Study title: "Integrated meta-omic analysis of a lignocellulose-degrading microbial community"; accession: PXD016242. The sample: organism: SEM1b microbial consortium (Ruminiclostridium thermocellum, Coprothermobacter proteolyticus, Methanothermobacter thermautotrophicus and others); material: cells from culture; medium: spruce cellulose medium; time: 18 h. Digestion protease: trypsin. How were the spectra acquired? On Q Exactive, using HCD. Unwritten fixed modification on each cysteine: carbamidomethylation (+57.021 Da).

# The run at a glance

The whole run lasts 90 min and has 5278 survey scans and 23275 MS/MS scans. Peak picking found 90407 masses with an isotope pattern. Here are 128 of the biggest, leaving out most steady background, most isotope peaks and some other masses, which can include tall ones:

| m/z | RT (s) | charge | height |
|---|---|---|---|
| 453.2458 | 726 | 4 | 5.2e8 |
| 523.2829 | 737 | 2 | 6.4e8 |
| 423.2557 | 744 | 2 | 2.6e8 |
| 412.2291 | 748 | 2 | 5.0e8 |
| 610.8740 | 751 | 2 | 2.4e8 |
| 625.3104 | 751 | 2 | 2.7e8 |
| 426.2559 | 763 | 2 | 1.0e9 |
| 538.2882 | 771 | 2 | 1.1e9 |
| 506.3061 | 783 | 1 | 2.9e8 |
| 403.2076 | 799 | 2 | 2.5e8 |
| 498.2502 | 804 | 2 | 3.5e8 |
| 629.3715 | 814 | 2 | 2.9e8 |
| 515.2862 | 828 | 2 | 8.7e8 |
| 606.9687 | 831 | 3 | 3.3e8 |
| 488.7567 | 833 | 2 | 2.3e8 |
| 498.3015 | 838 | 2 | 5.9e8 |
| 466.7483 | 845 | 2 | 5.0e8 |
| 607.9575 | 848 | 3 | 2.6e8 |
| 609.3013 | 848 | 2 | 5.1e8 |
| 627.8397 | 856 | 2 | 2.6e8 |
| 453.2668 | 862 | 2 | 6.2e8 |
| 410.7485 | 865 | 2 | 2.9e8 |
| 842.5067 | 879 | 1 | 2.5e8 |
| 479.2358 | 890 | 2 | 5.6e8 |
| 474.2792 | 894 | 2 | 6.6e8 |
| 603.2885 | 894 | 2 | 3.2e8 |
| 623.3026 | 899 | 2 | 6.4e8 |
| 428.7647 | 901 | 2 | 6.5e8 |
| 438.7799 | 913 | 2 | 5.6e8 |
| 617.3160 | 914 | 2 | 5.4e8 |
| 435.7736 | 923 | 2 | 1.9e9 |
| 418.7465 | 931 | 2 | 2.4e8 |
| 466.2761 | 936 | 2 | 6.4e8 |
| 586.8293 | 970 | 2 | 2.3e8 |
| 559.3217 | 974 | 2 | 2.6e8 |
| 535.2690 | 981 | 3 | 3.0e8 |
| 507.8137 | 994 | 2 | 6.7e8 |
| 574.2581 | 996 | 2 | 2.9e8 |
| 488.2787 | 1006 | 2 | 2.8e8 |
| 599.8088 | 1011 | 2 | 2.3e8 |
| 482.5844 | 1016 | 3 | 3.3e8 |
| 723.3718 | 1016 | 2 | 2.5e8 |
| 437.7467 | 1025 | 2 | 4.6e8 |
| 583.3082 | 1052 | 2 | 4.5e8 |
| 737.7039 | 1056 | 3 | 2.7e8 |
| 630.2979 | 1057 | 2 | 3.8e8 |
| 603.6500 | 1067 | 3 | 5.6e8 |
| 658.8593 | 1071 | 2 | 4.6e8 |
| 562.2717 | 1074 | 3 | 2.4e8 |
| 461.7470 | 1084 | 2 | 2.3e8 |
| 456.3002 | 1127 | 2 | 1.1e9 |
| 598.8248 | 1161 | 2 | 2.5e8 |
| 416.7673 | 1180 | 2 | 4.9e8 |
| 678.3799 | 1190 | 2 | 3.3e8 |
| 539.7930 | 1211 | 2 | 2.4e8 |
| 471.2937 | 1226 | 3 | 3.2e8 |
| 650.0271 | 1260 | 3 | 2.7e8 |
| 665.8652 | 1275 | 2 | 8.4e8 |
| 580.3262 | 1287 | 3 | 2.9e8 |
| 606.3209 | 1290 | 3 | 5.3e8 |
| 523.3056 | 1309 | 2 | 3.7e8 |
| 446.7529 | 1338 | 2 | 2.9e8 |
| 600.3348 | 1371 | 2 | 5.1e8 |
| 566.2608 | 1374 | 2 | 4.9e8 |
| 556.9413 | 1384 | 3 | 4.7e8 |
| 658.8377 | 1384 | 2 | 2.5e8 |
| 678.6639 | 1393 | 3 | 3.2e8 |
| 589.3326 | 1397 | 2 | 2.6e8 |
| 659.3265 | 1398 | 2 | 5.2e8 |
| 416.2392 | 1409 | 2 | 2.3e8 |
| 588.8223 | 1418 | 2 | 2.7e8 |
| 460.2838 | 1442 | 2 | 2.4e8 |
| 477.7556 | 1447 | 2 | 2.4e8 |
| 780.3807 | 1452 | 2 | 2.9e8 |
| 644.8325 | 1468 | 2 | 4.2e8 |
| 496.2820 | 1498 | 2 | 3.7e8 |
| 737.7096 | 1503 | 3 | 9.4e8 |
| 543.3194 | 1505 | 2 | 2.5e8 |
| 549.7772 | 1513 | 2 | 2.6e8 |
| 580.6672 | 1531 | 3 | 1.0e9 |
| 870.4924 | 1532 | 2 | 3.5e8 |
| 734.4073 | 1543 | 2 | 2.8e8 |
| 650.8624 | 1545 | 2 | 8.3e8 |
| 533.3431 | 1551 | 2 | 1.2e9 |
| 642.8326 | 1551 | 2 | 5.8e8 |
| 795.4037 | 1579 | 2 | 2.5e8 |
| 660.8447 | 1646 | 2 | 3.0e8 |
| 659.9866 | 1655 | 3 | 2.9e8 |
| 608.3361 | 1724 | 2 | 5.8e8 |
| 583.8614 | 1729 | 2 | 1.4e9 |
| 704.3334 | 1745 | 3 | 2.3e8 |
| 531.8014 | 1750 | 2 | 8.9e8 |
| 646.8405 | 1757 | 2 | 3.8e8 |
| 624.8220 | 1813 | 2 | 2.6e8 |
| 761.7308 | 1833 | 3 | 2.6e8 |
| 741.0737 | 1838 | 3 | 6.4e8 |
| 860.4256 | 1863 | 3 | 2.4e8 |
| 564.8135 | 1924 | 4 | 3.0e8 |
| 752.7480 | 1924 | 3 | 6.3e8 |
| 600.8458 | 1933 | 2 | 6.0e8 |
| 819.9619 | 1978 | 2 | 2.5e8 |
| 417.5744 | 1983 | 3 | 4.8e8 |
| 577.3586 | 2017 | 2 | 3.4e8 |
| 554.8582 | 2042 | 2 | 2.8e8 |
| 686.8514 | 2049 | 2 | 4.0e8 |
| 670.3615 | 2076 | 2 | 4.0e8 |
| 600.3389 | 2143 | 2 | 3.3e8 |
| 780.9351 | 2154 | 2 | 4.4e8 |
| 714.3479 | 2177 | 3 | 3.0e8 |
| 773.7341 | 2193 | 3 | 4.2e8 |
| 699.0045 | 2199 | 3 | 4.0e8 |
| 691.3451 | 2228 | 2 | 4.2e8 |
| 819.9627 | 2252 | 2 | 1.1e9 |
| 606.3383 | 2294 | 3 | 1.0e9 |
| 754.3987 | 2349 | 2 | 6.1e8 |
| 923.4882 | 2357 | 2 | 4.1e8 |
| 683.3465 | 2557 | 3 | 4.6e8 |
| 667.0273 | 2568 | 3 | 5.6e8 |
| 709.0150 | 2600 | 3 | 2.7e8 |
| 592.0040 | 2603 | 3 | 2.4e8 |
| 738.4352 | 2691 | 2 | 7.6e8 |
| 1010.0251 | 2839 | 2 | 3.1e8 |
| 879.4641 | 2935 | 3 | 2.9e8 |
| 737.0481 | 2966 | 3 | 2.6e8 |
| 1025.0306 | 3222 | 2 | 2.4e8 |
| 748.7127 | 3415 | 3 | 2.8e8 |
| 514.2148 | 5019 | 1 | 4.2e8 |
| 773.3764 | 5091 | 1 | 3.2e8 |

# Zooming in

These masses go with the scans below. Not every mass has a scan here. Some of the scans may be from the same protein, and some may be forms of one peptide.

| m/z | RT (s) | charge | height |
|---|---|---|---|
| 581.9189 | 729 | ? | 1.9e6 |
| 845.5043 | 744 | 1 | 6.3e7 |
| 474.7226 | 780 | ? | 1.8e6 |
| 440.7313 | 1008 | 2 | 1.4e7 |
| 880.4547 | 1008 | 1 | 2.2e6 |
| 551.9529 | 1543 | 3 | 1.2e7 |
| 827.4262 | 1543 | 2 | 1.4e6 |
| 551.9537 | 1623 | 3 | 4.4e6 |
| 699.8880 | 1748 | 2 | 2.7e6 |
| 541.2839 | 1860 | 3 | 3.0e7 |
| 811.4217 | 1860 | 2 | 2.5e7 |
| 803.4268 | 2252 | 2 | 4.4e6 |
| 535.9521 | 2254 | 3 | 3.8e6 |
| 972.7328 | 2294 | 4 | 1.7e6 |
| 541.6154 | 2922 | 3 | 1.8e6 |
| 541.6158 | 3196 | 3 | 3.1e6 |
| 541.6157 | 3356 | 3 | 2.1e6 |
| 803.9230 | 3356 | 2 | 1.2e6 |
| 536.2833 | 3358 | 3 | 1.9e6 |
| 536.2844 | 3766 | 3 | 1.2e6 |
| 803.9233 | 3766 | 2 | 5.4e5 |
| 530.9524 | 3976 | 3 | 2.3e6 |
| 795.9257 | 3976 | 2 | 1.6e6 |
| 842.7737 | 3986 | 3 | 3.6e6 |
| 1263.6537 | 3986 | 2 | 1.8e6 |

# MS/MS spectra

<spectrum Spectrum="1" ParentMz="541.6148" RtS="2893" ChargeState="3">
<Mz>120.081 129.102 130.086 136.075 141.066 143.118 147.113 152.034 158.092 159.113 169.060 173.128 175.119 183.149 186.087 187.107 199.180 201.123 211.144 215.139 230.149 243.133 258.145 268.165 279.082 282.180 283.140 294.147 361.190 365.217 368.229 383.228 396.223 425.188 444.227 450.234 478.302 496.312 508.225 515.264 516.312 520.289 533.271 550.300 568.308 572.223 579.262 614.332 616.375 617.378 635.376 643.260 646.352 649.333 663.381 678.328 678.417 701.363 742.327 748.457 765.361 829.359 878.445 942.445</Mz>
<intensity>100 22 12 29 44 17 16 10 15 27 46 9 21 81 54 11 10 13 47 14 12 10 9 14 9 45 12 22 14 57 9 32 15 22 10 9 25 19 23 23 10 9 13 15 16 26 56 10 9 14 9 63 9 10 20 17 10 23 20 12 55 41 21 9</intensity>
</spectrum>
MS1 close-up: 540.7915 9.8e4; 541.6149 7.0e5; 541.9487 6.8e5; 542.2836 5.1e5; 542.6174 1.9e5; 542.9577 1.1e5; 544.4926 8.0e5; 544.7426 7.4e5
Identified fragments: {"147.113": "y1 +K", "294.147": "y2 +M[Oxidation]", "425.188": "y3 +M", "572.223": "y4 +M[Oxidation]", "643.260": "y5 +A", "742.327": "y6 +V", "829.359": "y7 +S", "942.445": "y8 +L", "186.087": "b2 +AN", "283.140": "b3 +P", "396.223": "b4 +I", "568.308": "b6 +AT", "129.102": "y1-H2O", "130.086": "y1-NH3", "230.149": "y2-CH4SO", "361.190": "y3-CH4SO", "508.225": "y4-CH4SO", "579.262": "y5-CH4SO", "678.328": "y6-CH4SO", "765.361": "y7-CH4SO", "878.445": "y8-CH4SO", "169.060": "b2-NH3", "450.234": "b5-NH3", "550.300": "b6-H2O", "663.381": "b7-H2O", "158.092": "a2", "368.229": "a4", "258.145": "SVA internal", "282.180": "PIA internal", "383.228": "PIAT internal", "496.312": "PIATI internal"}
Proposed peptide: ANPIATILSVAM[Oxidation]MM[Oxidation]K
How sure: high
Other contenders: ANPIATILSVAM[Oxidation]M[Oxidation]MK (very low)
The doubt is over which residue is modified.
Source protein: 3-isopropylmalate dehydrogenase (leuB, A3DHI2, Acetivibrio thermocellus)

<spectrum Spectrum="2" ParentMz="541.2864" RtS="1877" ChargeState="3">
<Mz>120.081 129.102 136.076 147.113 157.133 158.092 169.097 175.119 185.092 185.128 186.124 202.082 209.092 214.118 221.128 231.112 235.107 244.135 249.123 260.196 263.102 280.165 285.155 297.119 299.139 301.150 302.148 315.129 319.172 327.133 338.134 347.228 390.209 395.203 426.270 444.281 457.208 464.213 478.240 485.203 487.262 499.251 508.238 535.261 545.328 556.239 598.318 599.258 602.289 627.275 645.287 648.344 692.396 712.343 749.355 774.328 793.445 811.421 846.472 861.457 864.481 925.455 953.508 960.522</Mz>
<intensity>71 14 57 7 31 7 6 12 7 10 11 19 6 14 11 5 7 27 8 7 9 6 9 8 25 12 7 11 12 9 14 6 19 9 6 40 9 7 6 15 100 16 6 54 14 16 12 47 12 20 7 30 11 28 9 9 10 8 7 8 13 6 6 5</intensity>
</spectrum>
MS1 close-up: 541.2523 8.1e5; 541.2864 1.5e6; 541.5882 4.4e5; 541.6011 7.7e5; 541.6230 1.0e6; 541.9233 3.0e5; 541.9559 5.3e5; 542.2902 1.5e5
Identified fragments: {"175.119": "y1 +R", "395.203": "y3 +GY", "599.258": "y5 +GM[Oxidation]", "712.343": "y6 +L", "925.455": "y8 +NV", "185.128": "b2 +AI", "499.251": "b5 +ENA", "598.318": "b6 +V", "158.092": "y1-NH3", "478.240": "y4-CH4SO", "535.261": "y5-CH4SO", "648.344": "y6-CH4SO", "861.457": "y8-CH4SO", "960.522": "y9-CH4SO", "157.133": "a2", "811.421": "precursor^2", "285.155": "NAV internal", "297.119": "ENA-H2O internal", "315.129": "ENA internal", "426.270": "VNVL internal", "136.076": "imm Y"}
Proposed peptide: AIENAVVNVLGM[Oxidation]GYR
How sure: very high
Source protein: 3-isopropylmalate dehydrogenase (leuB, A3DHI2, Acetivibrio thermocellus)

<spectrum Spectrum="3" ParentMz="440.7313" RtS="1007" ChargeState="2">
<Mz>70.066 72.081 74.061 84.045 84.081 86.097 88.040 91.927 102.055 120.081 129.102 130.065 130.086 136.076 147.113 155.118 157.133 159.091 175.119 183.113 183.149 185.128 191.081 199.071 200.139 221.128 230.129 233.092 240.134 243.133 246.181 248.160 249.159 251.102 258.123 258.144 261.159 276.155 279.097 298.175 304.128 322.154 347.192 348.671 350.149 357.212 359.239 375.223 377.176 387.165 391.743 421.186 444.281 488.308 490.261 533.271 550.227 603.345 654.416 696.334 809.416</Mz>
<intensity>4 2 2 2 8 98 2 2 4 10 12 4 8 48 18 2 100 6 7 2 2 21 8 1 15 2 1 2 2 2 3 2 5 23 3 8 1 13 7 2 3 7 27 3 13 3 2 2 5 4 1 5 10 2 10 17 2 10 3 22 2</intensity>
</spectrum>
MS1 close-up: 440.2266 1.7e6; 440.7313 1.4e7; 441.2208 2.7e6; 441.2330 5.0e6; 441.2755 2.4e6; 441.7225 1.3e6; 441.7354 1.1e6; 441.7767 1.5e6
Identified fragments: {"147.113": "y1 +K", "276.155": "y2 +E", "347.192": "y3 +A", "533.271": "y4 +W", "696.334": "y5 +Y", "348.671": "y5^2", "809.416": "y6 +L", "185.128": "b2 +AL", "129.102": "y1-H2O", "130.086": "y1-NH3", "258.144": "y2-H2O", "157.133": "a2", "230.129": "WA-CO internal", "258.123": "WA internal", "322.154": "YW-CO internal", "350.149": "YW internal", "387.165": "WAE internal", "421.186": "YWA internal", "550.227": "YWAE internal", "84.045": "imm E-H2O", "84.081": "imm K-NH3", "86.097": "imm L/I", "102.055": "imm E", "136.076": "imm Y", "159.091": "imm W"}
Proposed peptide: ALYWAEK
How sure: very high
Source protein: OorA subunit of 2-oxoglutarate:acceptor oxidoreductase (COPRO5265_1079, B5Y9E3, Coprothermobacter proteolyticus)

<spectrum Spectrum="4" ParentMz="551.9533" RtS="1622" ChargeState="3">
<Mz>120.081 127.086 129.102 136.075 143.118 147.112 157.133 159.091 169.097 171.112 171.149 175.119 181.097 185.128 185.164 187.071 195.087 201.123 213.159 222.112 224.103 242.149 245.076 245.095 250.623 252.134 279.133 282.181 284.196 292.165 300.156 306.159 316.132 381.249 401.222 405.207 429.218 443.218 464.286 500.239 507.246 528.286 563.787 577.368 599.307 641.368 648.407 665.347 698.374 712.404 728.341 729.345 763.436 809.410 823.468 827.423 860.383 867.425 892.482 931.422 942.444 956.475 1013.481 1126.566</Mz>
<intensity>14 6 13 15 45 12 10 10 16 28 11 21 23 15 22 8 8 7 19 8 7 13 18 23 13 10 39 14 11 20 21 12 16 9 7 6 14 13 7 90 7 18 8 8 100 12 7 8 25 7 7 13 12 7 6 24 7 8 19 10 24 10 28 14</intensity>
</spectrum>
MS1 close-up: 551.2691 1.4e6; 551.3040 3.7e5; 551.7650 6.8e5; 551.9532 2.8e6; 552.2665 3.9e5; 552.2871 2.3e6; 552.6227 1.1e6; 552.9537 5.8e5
Identified fragments: {"175.119": "y1 +R", "306.159": "y2 +M", "443.218": "y3 +H", "222.112": "y3^2", "500.239": "y4 +G", "250.623": "y4^2", "599.307": "y5 +V", "300.156": "y5^2", "698.374": "y6 +V", "942.444": "y8 +DE", "1013.481": "y9 +A", "507.246": "y9^2", "1126.566": "y10 +L", "563.787": "y10^2", "245.095": "b2 +M[Oxidation]P", "316.132": "b3 +A", "429.218": "b4 +I", "528.286": "b5 +V", "641.368": "b6 +L", "712.404": "b7 +A", "956.475": "b9 +DE", "405.207": "y7-H2O^2", "181.097": "b2-CH4SO", "252.134": "b3-CH4SO", "464.286": "b5-CH4SO", "577.368": "b6-CH4SO", "648.407": "b7-CH4SO", "763.436": "b8-CH4SO", "892.482": "b9-CH4SO", "401.222": "a4", "827.423": "precursor^2", "157.133": "AI-CO internal", "169.097": "PA internal", "185.128": "AI internal", "185.164": "IV-CO internal", "187.071": "AD internal", "195.087": "GH internal", "213.159": "IV internal", "245.076": "DE internal", "282.181": "PAI internal", "284.196": "AIV internal", "381.249": "PAIV internal"}
Proposed peptide: M[Oxidation]PAIVLADEVVGHMR
How sure: very high
Source protein: OorA subunit of 2-oxoglutarate:acceptor oxidoreductase (COPRO5265_1079, B5Y9E3, Coprothermobacter proteolyticus)

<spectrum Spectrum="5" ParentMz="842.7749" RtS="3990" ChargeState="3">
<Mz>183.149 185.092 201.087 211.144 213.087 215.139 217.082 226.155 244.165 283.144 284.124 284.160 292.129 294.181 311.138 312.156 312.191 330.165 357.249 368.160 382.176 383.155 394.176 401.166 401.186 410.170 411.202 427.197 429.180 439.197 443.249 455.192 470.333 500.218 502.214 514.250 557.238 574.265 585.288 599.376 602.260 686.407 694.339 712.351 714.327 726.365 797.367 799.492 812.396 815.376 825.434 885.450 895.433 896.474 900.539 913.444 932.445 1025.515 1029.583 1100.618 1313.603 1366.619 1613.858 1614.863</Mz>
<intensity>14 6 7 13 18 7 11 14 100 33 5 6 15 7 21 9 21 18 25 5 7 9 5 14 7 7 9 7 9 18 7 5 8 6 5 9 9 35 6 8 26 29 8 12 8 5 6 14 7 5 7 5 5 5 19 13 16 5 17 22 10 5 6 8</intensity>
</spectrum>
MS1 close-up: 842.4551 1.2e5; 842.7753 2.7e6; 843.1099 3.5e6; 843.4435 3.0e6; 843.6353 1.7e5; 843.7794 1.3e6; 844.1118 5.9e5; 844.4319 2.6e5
Identified fragments: {"244.165": "y2 +PK", "357.249": "y3 +L", "470.333": "y4 +L", "599.376": "y5 +E", "686.407": "y6 +S", "799.492": "y7 +L", "900.539": "y8 +T", "1029.583": "y9 +E", "1100.618": "y10 +A", "1613.858": "y15", "311.138": "b2 +FY", "382.176": "b3 +A", "439.197": "b4 +G", "602.260": "b5 +Y", "812.396": "b7 +PI", "913.444": "b8 +T", "1313.603": "b12", "226.155": "y2-H2O", "895.433": "b8-H2O", "283.144": "a2", "411.202": "a4", "574.265": "a5", "885.450": "a8", "183.149": "PI-CO internal", "185.092": "PS internal", "201.087": "AE internal", "211.144": "PI internal", "215.139": "IT internal", "217.082": "SE internal", "292.129": "YAG internal", "294.181": "PIT-H2O internal", "312.156": "SEI-H2O internal", "312.191": "PIT internal", "330.165": "SEI internal", "401.166": "PSSE internal", "443.249": "LSEL internal", "455.192": "YAGY internal", "514.250": "PSSEI internal", "585.288": "PSSEIA internal", "1614.863": "y15 13C"}
Proposed peptide: FYAGYPITPSSEIAETLSELLPK
How sure: very high
Source protein: OorA subunit of 2-oxoglutarate:acceptor oxidoreductase (COPRO5265_1079, B5Y9E3, Coprothermobacter proteolyticus)

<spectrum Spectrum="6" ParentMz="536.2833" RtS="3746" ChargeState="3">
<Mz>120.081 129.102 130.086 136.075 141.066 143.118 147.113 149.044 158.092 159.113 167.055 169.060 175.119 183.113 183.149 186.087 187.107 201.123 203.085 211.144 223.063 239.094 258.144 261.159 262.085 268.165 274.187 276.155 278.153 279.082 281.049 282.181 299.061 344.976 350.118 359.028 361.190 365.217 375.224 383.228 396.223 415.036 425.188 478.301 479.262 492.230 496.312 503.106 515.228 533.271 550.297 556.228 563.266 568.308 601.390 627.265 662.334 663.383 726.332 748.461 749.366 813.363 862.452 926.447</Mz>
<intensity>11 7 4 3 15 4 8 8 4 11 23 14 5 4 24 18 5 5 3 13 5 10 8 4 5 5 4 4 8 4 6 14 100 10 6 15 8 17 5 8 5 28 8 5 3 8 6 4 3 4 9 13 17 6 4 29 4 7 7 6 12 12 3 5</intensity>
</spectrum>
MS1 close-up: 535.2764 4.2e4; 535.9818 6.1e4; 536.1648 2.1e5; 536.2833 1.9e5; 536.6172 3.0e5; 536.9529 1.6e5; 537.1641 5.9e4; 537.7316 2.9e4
Against scan 1, this peptide measures about 15.99 Da lighter. The peaks in common include that scan's b2, b4, b6, y1 and y3. Moved by the same mass: scan 1's y2 to 278.153, y4 to 556.228, y5 to 627.265, y6 to 726.332, y7 to 813.363.
Identified fragments: {"147.113": "y1 +K", "278.153": "y2 +M", "425.188": "y3 +M[Oxidation]", "556.228": "y4 +M", "627.265": "y5 +A", "726.332": "y6 +V", "813.363": "y7 +S", "926.447": "y8 +L", "186.087": "b2 +AN", "396.223": "b4 +PI", "568.308": "b6 +AT", "129.102": "y1-H2O", "130.086": "y1-NH3", "361.190": "y3-CH4SO", "492.230": "y4-CH4SO", "563.266": "y5-CH4SO", "662.334": "y6-CH4SO", "749.366": "y7-CH4SO", "862.452": "y8-CH4SO", "169.060": "b2-NH3", "550.297": "b6-H2O", "663.383": "b7-H2O", "158.092": "a2", "258.144": "SVA internal", "282.181": "PIA internal", "350.118": "AMM[Oxidation] internal", "383.228": "PIAT internal", "496.312": "PIATI internal"}
Proposed peptide: ANPIATILSVAMM[Oxidation]MK
How sure: high
Other contenders: ANPIATILSVAMMM[Oxidation]K (very low)
The doubt is over which residue is modified.
Source protein: 3-isopropylmalate dehydrogenase (leuB, A3DHI2, Acetivibrio thermocellus)

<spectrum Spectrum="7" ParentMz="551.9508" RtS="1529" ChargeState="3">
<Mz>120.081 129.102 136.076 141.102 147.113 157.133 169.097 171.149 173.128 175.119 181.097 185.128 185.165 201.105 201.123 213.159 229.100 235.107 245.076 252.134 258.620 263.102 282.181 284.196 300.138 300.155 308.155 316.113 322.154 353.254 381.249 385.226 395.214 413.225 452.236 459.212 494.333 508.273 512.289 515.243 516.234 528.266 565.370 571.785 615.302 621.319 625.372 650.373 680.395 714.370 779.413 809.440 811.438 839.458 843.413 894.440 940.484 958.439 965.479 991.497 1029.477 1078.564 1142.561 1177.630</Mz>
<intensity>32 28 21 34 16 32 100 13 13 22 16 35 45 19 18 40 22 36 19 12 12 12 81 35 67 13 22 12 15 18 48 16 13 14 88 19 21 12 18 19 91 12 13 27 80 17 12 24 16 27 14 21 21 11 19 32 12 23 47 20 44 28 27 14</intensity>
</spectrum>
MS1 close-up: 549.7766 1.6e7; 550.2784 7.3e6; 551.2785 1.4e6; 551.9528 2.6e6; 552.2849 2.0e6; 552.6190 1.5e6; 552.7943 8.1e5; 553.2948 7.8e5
Identified fragments: {"175.119": "y1 +R", "322.154": "y2 +M[Oxidation]", "459.212": "y3 +H", "516.234": "y4 +G", "258.620": "y4^2", "615.302": "y5 +V", "308.155": "y5^2", "714.370": "y6 +V", "843.413": "y7 +E", "958.439": "y8 +D", "1029.477": "y9 +A", "515.243": "y9^2", "1142.561": "y10 +L", "571.785": "y10^2", "621.319": "y11^2 +V", "508.273": "y14^3 +PAI", "229.100": "b2 +MP", "300.138": "b3 +A", "413.225": "b4 +I", "512.289": "b5 +V", "625.372": "b6 +L", "811.438": "b8 +AD", "940.484": "b9 +E", "452.236": "y4-CH4SO", "650.373": "y6-CH4SO", "779.413": "y7-CH4SO", "894.440": "y8-CH4SO", "965.479": "y9-CH4SO", "1078.564": "y10-CH4SO", "395.214": "b4-H2O", "1177.630": "b12-H2O", "201.105": "a2", "385.226": "a4", "282.181": "PAI internal", "284.196": "AIV internal", "300.155": "LAD internal", "316.113": "ADE internal", "381.249": "PAIV internal", "494.333": "PAIVL internal", "565.370": "PAIVLA internal"}
Proposed peptide: MPAIVLADEVVGHM[Oxidation]R
How sure: very high
Source protein: OorA subunit of 2-oxoglutarate:acceptor oxidoreductase (COPRO5265_1079, B5Y9E3, Coprothermobacter proteolyticus)

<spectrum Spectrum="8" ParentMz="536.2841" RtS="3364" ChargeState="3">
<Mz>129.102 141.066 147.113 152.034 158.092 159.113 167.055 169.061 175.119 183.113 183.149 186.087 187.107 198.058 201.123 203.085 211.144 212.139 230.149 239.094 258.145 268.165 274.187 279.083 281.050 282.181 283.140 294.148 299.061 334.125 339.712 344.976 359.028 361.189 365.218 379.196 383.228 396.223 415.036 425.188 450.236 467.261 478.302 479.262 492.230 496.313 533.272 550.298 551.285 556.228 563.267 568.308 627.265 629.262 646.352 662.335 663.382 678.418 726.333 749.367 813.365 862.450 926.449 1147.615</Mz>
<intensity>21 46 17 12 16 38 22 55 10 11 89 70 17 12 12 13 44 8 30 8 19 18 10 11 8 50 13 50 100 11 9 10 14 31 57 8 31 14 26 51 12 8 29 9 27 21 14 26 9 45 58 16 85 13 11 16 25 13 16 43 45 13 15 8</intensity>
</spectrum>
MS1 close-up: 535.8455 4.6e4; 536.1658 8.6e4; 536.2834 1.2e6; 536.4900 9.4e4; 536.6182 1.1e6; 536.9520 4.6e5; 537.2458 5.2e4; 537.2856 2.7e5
The same precursor as scan 6, but 6 min earlier. A modification may sit on another residue here, which would move the fragments between the two sites. Recurring here: scan 6's b6, y1, y3, y4, y5, y6, y7 and y8.
Identified fragments: {"147.113": "y1 +K", "294.148": "y2 +M[Oxidation]", "425.188": "y3 +M", "556.228": "y4 +M", "627.265": "y5 +A", "726.333": "y6 +V", "813.365": "y7 +S", "926.449": "y8 +L", "186.087": "b2 +AN", "283.140": "b3 +P", "396.223": "b4 +I", "467.261": "b5 +A", "568.308": "b6 +T", "129.102": "y1-H2O", "230.149": "y2-CH4SO", "361.189": "y3-CH4SO", "492.230": "y4-CH4SO", "563.267": "y5-CH4SO", "662.335": "y6-CH4SO", "749.367": "y7-CH4SO", "862.450": "y8-CH4SO", "1147.615": "y11-CH4SO", "169.061": "b2-NH3", "379.196": "b4-NH3", "450.236": "b5-NH3", "550.298": "b6-H2O", "551.285": "b6-NH3", "663.382": "b7-H2O", "158.092": "a2", "258.145": "SVA internal", "282.181": "PIA internal", "334.125": "AMM internal", "383.228": "PIAT internal", "496.313": "PIATI internal"}
Proposed peptide: ANPIATILSVAMMM[Oxidation]K
How sure: high
Source protein: 3-isopropylmalate dehydrogenase (leuB, A3DHI2, Acetivibrio thermocellus)

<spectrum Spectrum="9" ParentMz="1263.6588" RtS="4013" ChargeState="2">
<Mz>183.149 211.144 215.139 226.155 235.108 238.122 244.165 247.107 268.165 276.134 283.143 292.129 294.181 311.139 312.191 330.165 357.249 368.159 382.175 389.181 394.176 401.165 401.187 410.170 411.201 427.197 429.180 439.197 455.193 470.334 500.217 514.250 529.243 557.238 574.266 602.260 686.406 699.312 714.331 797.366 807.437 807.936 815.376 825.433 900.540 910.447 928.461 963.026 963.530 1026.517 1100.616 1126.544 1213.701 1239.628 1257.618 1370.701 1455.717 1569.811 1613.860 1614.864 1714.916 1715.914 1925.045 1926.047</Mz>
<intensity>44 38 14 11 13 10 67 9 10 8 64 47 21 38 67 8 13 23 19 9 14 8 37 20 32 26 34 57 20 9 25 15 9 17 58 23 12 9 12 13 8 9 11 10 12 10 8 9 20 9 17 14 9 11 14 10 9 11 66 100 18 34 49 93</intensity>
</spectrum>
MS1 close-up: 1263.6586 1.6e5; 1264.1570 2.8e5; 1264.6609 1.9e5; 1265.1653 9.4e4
The same neutral mass as scan 5, in a different charge state and at about the same time. The peaks in common include scan 5's b5, y2, y3, y4, y6, y8, y10 and y15.
Identified fragments: {"244.165": "y2 +PK", "357.249": "y3 +L", "470.334": "y4 +L", "686.406": "y6 +SE", "900.540": "y8 +TL", "1100.616": "y10 +AE", "1213.701": "y11 +I", "1613.860": "y15", "807.437": "y15^2", "1714.916": "y16 +T", "1925.045": "y18 +PI", "963.026": "y18^2", "311.139": "b2 +FY", "382.175": "b3 +A", "439.197": "b4 +G", "602.260": "b5 +Y", "699.312": "b6 +P", "226.155": "y2-H2O", "283.143": "a2", "411.201": "a4", "574.266": "a5", "292.129": "YAG internal", "294.181": "PIT-H2O internal", "312.191": "PIT internal", "330.165": "SEI internal", "389.181": "AGYP internal", "401.165": "PSSE internal", "455.193": "YAGY internal", "514.250": "PSSEI internal", "807.936": "y15^2 13C", "1614.864": "y15 13C", "1715.914": "y16 13C", "1926.047": "y18 13C"}
Proposed peptide: FYAGYPITPSSEIAETLSELLPK
How sure: very high
Source protein: OorA subunit of 2-oxoglutarate:acceptor oxidoreductase (COPRO5265_1079, B5Y9E3, Coprothermobacter proteolyticus)

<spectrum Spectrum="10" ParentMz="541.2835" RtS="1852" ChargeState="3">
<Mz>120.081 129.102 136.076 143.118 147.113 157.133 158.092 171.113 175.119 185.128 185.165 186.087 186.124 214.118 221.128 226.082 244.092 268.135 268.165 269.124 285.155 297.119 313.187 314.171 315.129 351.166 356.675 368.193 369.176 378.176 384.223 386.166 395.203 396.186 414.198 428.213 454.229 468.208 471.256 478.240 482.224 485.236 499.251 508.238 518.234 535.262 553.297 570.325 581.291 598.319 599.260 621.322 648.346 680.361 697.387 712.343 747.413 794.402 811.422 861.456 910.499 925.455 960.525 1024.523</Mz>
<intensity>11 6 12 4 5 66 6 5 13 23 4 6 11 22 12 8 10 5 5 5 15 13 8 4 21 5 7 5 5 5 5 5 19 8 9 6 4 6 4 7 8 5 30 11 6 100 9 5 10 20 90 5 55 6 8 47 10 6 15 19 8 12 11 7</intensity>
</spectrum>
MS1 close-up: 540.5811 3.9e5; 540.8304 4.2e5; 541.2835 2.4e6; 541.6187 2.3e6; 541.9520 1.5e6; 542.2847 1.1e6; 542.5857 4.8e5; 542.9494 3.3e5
The same precursor as scan 2 and at about the same time. Recurring here: that scan's b2, b5, b6, y1, y3, y5, y6 and y8.
Identified fragments: {"175.119": "y1 +R", "395.203": "y3 +GY", "599.260": "y5 +GM[Oxidation]", "712.343": "y6 +L", "356.675": "y6^2", "925.455": "y8 +NV", "1024.523": "y9 +V", "185.128": "b2 +AI", "314.171": "b3 +E", "428.213": "b4 +N", "499.251": "b5 +A", "598.319": "b6 +V", "697.387": "b7 +V", "910.499": "b9 +NV", "158.092": "y1-NH3", "378.176": "y3-NH3", "478.240": "y4-CH4SO", "535.262": "y5-CH4SO", "648.346": "y6-CH4SO", "747.413": "y7-CH4SO", "861.456": "y8-CH4SO", "960.525": "y9-CH4SO", "482.224": "b5-NH3", "581.291": "b6-NH3", "680.361": "b7-NH3", "794.402": "b8-NH3", "157.133": "a2", "471.256": "a5", "570.325": "a6", "811.422": "precursor^2", "143.118": "AV-CO internal", "171.113": "AV internal", "186.087": "NA internal", "186.124": "VN-CO internal", "214.118": "VN internal", "226.082": "EN-H2O internal", "244.092": "EN internal", "285.155": "NAV internal", "297.119": "ENA-H2O internal", "313.187": "VVN internal", "315.129": "ENA internal", "384.223": "NAVV internal", "414.198": "ENAV internal", "136.076": "imm Y"}
Proposed peptide: AIENAVVNVLGM[Oxidation]GYR
How sure: very high
Source protein: 3-isopropylmalate dehydrogenase (leuB, A3DHI2, Acetivibrio thermocellus)

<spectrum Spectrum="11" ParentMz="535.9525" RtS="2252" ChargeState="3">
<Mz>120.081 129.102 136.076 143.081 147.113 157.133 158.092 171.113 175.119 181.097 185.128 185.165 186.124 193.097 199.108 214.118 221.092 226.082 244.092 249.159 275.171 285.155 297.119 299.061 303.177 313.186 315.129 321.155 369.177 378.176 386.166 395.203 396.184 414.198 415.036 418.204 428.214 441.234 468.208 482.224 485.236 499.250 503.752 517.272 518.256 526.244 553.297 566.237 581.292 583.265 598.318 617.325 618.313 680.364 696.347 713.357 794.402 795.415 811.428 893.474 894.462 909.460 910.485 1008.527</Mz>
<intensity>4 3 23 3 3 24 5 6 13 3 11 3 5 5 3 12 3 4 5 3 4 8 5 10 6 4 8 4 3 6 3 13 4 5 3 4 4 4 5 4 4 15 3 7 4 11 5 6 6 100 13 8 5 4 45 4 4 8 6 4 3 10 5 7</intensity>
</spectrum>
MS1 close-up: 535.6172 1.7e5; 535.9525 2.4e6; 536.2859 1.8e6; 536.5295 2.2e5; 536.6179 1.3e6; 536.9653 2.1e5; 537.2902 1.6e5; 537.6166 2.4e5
Relative to scan 10, this peptide measures about 15.99 Da lighter. Shared peaks include that scan's b2, b4, b5, b6, y1 and y3. Moved by the same mass: that scan's y5 to 583.265, y6 to 696.347, y8 to 909.460, y9 to 1008.527.
Identified fragments: {"175.119": "y1 +R", "395.203": "y3 +GY", "526.244": "y4 +M", "583.265": "y5 +G", "696.347": "y6 +L", "795.415": "y7 +V", "909.460": "y8 +N", "1008.527": "y9 +V", "185.128": "b2 +AI", "428.214": "b4 +EN", "499.250": "b5 +A", "598.318": "b6 +V", "811.428": "b8 +VN", "158.092": "y1-NH3", "321.155": "y2-NH3", "378.176": "y3-NH3", "566.237": "y5-NH3", "482.224": "b5-NH3", "581.292": "b6-NH3", "680.364": "b7-NH3", "794.402": "b8-NH3", "893.474": "b9-NH3", "157.133": "a2", "171.113": "AV internal", "186.124": "VN-CO internal", "193.097": "GY-CO internal", "214.118": "VN internal", "221.092": "GY internal", "226.082": "EN-H2O internal", "244.092": "EN internal", "285.155": "NAV internal", "297.119": "ENA-H2O internal", "313.186": "VVN internal", "315.129": "ENA internal", "414.198": "ENAV internal", "136.076": "imm Y"}
Proposed peptide: AIENAVVNVLGMGYR
How sure: very high
Source protein: 3-isopropylmalate dehydrogenase (leuB, A3DHI2, Acetivibrio thermocellus)

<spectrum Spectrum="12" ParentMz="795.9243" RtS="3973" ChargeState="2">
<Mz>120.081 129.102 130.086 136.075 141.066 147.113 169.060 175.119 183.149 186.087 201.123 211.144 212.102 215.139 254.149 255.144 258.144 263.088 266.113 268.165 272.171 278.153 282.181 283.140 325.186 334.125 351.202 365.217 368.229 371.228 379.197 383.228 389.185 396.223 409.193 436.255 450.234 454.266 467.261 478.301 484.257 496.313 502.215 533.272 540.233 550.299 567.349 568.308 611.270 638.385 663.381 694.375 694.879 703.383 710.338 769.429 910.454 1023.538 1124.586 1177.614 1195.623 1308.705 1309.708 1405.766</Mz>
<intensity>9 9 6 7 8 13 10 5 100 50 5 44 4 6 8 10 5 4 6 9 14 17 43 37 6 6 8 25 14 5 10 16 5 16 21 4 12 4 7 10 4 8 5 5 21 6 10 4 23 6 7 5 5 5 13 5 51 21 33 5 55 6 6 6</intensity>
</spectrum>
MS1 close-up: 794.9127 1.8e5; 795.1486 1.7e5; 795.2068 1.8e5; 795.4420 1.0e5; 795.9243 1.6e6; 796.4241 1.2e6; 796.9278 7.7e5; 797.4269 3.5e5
Compared with scan 6, the neutral mass is about 15.99 Da lighter. The peaks in common include that scan's b2, b4, b6, y1 and y2. Moved by the same mass: that scan's y3 to 409.193, y4 to 540.233, y5 to 611.270, y6 to 710.338, y8 to 910.454.
Identified fragments: {"147.113": "y1 +K", "278.153": "y2 +M", "409.193": "y3 +M", "540.233": "y4 +M", "611.270": "y5 +A", "710.338": "y6 +V", "910.454": "y8 +LS", "1023.538": "y9 +I", "1124.586": "y10 +T", "1195.623": "y11 +A", "1308.705": "y12 +I", "1405.766": "y13 +P", "703.383": "y13^2", "186.087": "b2 +AN", "283.140": "b3 +P", "396.223": "b4 +I", "467.261": "b5 +A", "568.308": "b6 +T", "129.102": "y1-H2O", "130.086": "y1-NH3", "1177.614": "y11-H2O", "694.375": "y13-H2O^2", "169.060": "b2-NH3", "266.113": "b3-NH3", "379.197": "b4-NH3", "450.234": "b5-NH3", "550.299": "b6-H2O", "663.381": "b7-H2O", "255.144": "a3", "368.229": "a4", "183.149": "PI-CO internal", "201.123": "LS internal", "211.144": "PI internal", "212.102": "NP internal", "215.139": "TI internal", "258.144": "SVA internal", "263.088": "MM internal", "282.181": "PIA internal", "325.186": "NPI internal", "334.125": "AMM internal", "371.228": "LSVA internal", "383.228": "PIAT internal", "389.185": "SVAM internal", "496.313": "PIATI internal", "694.879": "y13-H2O^2 13C", "1309.708": "y12 13C"}
Proposed peptide: ANPIATILSVAMMMK
How sure: very high
Source protein: 3-isopropylmalate dehydrogenase (leuB, A3DHI2, Acetivibrio thermocellus)

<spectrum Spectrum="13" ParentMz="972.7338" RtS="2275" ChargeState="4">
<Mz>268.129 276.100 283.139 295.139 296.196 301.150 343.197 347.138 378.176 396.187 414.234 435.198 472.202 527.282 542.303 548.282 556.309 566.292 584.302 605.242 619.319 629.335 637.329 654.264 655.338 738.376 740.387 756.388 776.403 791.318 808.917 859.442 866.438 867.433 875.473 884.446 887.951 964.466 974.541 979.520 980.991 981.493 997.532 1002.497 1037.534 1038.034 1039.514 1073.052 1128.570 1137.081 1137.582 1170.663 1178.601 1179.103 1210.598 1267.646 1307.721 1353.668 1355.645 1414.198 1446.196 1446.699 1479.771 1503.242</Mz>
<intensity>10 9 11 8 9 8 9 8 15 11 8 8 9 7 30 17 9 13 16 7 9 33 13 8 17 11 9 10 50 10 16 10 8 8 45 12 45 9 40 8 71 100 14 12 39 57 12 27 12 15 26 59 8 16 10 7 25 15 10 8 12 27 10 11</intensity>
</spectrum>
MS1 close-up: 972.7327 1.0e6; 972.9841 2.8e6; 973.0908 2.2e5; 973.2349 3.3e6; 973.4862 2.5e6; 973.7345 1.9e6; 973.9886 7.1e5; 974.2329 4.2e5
Identified fragments: {"542.303": "y5", "629.335": "y6 +S", "776.403": "y7 +F", "875.473": "y8 +V", "974.541": "y9 +V", "1170.663": "y11 +PV", "1307.721": "y12 +H", "1479.771": "y14 +GD", "740.387": "y14^2", "808.917": "y15^2 +H", "859.442": "y16^2 +T", "887.951": "y17^2 +G", "980.991": "y18^2 +W", "1037.534": "y19^2 +I", "1073.052": "y20^2 +A", "1137.081": "y21^2 +Q", "1210.598": "y22^2 +M[Oxidation]", "1446.196": "y27^2", "964.466": "y27^3", "584.302": "b7", "655.338": "b8 +A", "756.388": "b9 +T", "884.446": "b10 +Q", "997.532": "b11 +I", "1355.645": "b15", "1128.570": "y21-NH3^2", "1178.601": "y22-CH4SO^2", "1414.198": "y27-CH4SO^2", "295.139": "b4-H2O", "396.187": "b5-H2O", "566.292": "b7-H2O", "637.329": "b8-H2O", "738.376": "b9-H2O", "866.438": "b10-H2O", "979.520": "b11-H2O", "556.309": "a7", "276.100": "M[Oxidation]Q internal", "283.139": "ATQ-H2O internal", "296.196": "PVV internal", "301.150": "ATQ internal", "343.197": "TQI internal", "347.138": "M[Oxidation]QA internal", "414.234": "LATQ internal", "527.282": "PSTGLA internal", "981.493": "y18^2 13C", "1038.034": "y19^2 13C", "1137.582": "y21^2 13C", "1179.103": "y22-CH4SO^2 13C", "1446.699": "y27^2 13C"}
Proposed peptide: AGPSTGLATQIGEGDLM[Oxidation]QAIWGTHGDHPVVVFSPGNVR
How sure: very high
Source protein: OorA subunit of 2-oxoglutarate:acceptor oxidoreductase (COPRO5265_1079, B5Y9E3, Coprothermobacter proteolyticus)

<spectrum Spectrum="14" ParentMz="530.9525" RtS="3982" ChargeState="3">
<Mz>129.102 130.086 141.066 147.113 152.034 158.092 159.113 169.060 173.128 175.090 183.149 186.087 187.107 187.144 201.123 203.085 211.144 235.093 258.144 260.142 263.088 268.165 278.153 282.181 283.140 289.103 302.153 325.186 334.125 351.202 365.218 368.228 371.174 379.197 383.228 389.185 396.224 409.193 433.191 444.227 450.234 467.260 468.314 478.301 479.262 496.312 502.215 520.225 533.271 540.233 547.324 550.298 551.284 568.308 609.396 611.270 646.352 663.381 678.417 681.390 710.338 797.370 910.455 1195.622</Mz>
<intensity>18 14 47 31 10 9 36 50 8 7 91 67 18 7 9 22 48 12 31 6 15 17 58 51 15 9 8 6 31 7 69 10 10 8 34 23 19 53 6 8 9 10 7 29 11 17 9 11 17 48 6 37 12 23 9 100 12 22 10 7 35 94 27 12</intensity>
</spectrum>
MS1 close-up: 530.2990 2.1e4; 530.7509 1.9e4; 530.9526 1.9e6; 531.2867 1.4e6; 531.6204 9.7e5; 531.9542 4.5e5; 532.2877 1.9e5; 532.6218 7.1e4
The same neutral mass as scan 12, in a different charge state and at about the same time. The peaks in common include scan 12's y1, y2, y3, y4, y5, y6, y8 and y11.
Identified fragments: {"147.113": "y1 +K", "278.153": "y2 +M", "409.193": "y3 +M", "540.233": "y4 +M", "611.270": "y5 +A", "710.338": "y6 +V", "797.370": "y7 +S", "910.455": "y8 +L", "1195.622": "y11 +ATI", "186.087": "b2 +AN", "283.140": "b3 +P", "396.224": "b4 +I", "467.260": "b5 +A", "568.308": "b6 +T", "681.390": "b7 +I", "129.102": "y1-H2O", "130.086": "y1-NH3", "260.142": "y2-H2O", "169.060": "b2-NH3", "379.197": "b4-NH3", "450.234": "b5-NH3", "550.298": "b6-H2O", "551.284": "b6-NH3", "663.381": "b7-H2O", "158.092": "a2", "368.228": "a4", "159.113": "SV-CO internal", "173.128": "LS-CO internal", "175.090": "AM-CO internal", "183.149": "PI-CO internal", "187.107": "SV internal", "201.123": "LS internal", "203.085": "AM internal", "211.144": "PI internal", "235.093": "MM-CO internal", "258.144": "SVA internal", "263.088": "MM internal", "282.181": "PIA internal", "302.153": "VAM internal", "325.186": "NPI internal", "334.125": "AMM internal", "383.228": "PIAT internal", "389.185": "SVAM internal", "433.191": "VAMM internal", "496.312": "PIATI internal", "609.396": "PIATIL internal"}
Proposed peptide: ANPIATILSVAMMMK
How sure: very high
Source protein: 3-isopropylmalate dehydrogenase (leuB, A3DHI2, Acetivibrio thermocellus)

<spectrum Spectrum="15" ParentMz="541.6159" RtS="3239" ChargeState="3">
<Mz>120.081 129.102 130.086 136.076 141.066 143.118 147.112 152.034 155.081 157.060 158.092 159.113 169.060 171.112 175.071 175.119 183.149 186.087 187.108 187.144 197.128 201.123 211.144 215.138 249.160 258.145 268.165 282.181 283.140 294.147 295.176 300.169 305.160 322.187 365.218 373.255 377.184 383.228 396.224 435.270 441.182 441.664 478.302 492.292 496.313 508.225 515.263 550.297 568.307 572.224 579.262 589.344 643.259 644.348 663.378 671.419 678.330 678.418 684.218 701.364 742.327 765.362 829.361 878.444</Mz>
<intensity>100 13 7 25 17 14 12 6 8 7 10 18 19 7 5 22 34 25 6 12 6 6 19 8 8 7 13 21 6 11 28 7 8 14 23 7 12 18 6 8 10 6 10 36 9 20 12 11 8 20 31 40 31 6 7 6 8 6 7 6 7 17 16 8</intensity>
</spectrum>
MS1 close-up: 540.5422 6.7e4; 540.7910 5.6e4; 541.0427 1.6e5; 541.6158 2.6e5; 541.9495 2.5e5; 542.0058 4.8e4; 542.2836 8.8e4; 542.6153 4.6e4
Same precursor as scan 1, but 6 min later. A modification may sit on another residue here, which would move the fragments between the two sites. Shared peaks include that scan's b4, b6, y1, y2, y4, y5, y6 and y7.
Identified fragments: {"147.112": "y1 +K", "294.147": "y2 +M[Oxidation]", "441.182": "y3 +M[Oxidation]", "572.224": "y4 +M", "643.259": "y5 +A", "742.327": "y6 +V", "829.361": "y7 +S", "186.087": "b2 +AN", "283.140": "b3 +P", "396.224": "b4 +I", "568.307": "b6 +AT", "129.102": "y1-H2O", "130.086": "y1-NH3", "377.184": "y3-CH4SO", "508.225": "y4-CH4SO", "579.262": "y5-CH4SO", "678.330": "y6-CH4SO", "765.362": "y7-CH4SO", "878.444": "y8-CH4SO", "169.060": "b2-NH3", "550.297": "b6-H2O", "663.378": "b7-H2O", "158.092": "a2", "258.145": "SVA internal", "282.181": "PIA internal", "383.228": "PIAT internal", "496.313": "PIATI internal"}
Proposed peptide: ANPIATILSVAMM[Oxidation]M[Oxidation]K
How sure: high
Source protein: 3-isopropylmalate dehydrogenase (leuB, A3DHI2, Acetivibrio thermocellus)

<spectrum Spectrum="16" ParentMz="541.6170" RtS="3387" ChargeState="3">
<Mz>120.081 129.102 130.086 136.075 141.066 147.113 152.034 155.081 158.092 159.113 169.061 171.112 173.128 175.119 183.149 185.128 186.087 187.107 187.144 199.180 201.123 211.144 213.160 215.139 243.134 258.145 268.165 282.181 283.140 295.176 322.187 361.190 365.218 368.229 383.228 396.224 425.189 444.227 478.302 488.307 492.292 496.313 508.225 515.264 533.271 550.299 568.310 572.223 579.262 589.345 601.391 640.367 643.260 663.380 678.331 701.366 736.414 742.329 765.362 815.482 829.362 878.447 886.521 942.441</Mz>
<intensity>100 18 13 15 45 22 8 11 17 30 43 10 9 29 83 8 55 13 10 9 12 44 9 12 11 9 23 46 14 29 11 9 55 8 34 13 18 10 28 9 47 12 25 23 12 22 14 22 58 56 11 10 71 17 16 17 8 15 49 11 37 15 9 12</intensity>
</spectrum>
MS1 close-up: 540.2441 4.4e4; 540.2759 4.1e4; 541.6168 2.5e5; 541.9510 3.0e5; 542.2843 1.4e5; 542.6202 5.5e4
Same precursor as scan 15, but 2 min later. A modification may sit on another residue here, which would move the fragments between the two sites. The peaks in common include that scan's b3, b4, b6, y1, y4, y5, y6 and y7.
Identified fragments: {"147.113": "y1 +K", "425.189": "y3 +MM[Oxidation]", "572.223": "y4 +M[Oxidation]", "643.260": "y5 +A", "742.329": "y6 +V", "829.362": "y7 +S", "942.441": "y8 +L", "186.087": "b2 +AN", "283.140": "b3 +P", "396.224": "b4 +I", "568.310": "b6 +AT", "129.102": "y1-H2O", "130.086": "y1-NH3", "361.190": "y3-CH4SO", "508.225": "y4-CH4SO", "579.262": "y5-CH4SO", "678.331": "y6-CH4SO", "765.362": "y7-CH4SO", "878.447": "y8-CH4SO", "169.061": "b2-NH3", "550.299": "b6-H2O", "663.380": "b7-H2O", "158.092": "a2", "368.229": "a4", "258.145": "SVA internal", "282.181": "PIA internal", "383.228": "PIAT internal", "496.313": "PIATI internal"}
Proposed peptide: ANPIATILSVAM[Oxidation]MM[Oxidation]K
How sure: low
Other contenders: ANPIATILSVAM[Oxidation]M[Oxidation]MK (low)
The doubt is over which residue is modified.
Source protein: 3-isopropylmalate dehydrogenase (leuB, A3DHI2, Acetivibrio thermocellus)

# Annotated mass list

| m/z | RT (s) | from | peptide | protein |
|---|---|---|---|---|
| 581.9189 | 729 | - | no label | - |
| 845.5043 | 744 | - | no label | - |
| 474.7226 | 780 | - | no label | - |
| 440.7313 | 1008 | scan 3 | ALYWAEK | OorA subunit of 2-oxoglutarate:acceptor oxidoreductase (B5Y9E3) |
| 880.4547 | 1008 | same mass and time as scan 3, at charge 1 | ALYWAEK | OorA subunit of 2-oxoglutarate:acceptor oxidoreductase (B5Y9E3) |
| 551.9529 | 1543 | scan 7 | MPAIVLADEVVGHM[Oxidation]R | OorA subunit of 2-oxoglutarate:acceptor oxidoreductase (B5Y9E3) |
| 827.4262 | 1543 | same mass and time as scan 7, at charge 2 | MPAIVLADEVVGHM[Oxidation]R | OorA subunit of 2-oxoglutarate:acceptor oxidoreductase (B5Y9E3) |
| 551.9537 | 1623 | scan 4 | M[Oxidation]PAIVLADEVVGHMR | OorA subunit of 2-oxoglutarate:acceptor oxidoreductase (B5Y9E3) |
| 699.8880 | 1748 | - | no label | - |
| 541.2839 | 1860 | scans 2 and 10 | AIENAVVNVLGM[Oxidation]GYR | leuB |
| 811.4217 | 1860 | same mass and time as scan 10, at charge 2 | AIENAVVNVLGM[Oxidation]GYR | leuB |
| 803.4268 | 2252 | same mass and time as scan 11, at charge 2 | AIENAVVNVLGMGYR | leuB |
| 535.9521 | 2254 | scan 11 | AIENAVVNVLGMGYR | leuB |
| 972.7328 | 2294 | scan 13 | AGPSTGLATQIGEGDLM[Oxidation]QAIWGTHGDHPVVVFSPGNVR | OorA subunit of 2-oxoglutarate:acceptor oxidoreductase (B5Y9E3) |
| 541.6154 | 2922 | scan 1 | ANPIATILSVAM[Oxidation]MM[Oxidation]K (site uncertain) | leuB |
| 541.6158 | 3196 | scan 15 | ANPIATILSVAMM[Oxidation]M[Oxidation]K | leuB |
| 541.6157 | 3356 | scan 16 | ANPIATILSVAM[Oxidation]MM[Oxidation]K (site uncertain) | leuB |
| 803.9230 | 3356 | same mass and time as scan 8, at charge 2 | ANPIATILSVAMMM[Oxidation]K | leuB |
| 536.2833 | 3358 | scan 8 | ANPIATILSVAMMM[Oxidation]K | leuB |
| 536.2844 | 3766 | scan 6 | ANPIATILSVAMM[Oxidation]MK (site uncertain) | leuB |
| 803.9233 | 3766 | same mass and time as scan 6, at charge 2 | ANPIATILSVAMM[Oxidation]MK (site uncertain) | leuB |
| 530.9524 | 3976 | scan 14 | ANPIATILSVAMMMK | leuB |
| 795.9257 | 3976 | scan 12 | ANPIATILSVAMMMK | leuB |
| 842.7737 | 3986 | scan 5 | FYAGYPITPSSEIAETLSELLPK | OorA subunit of 2-oxoglutarate:acceptor oxidoreductase (B5Y9E3) |
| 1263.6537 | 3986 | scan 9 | FYAGYPITPSSEIAETLSELLPK | OorA subunit of 2-oxoglutarate:acceptor oxidoreductase (B5Y9E3) |

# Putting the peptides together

- Scans 1, 2, 6, 8, 10, 11, 12, 14, 15 and 16: 2 peptides of 3-isopropylmalate dehydrogenase (leuB, A3DHI2, Acetivibrio thermocellus). These scans cover residues 294-308 and 319-333 of its 362 residues.
- Scans 3, 4, 5, 7, 9 and 13: 4 peptides of OorA subunit of 2-oxoglutarate:acceptor oxidoreductase (COPRO5265_1079, B5Y9E3, Coprothermobacter proteolyticus). These scans cover residues 22-44, 106-143, 152-158 and 161-175 of its 374 residues.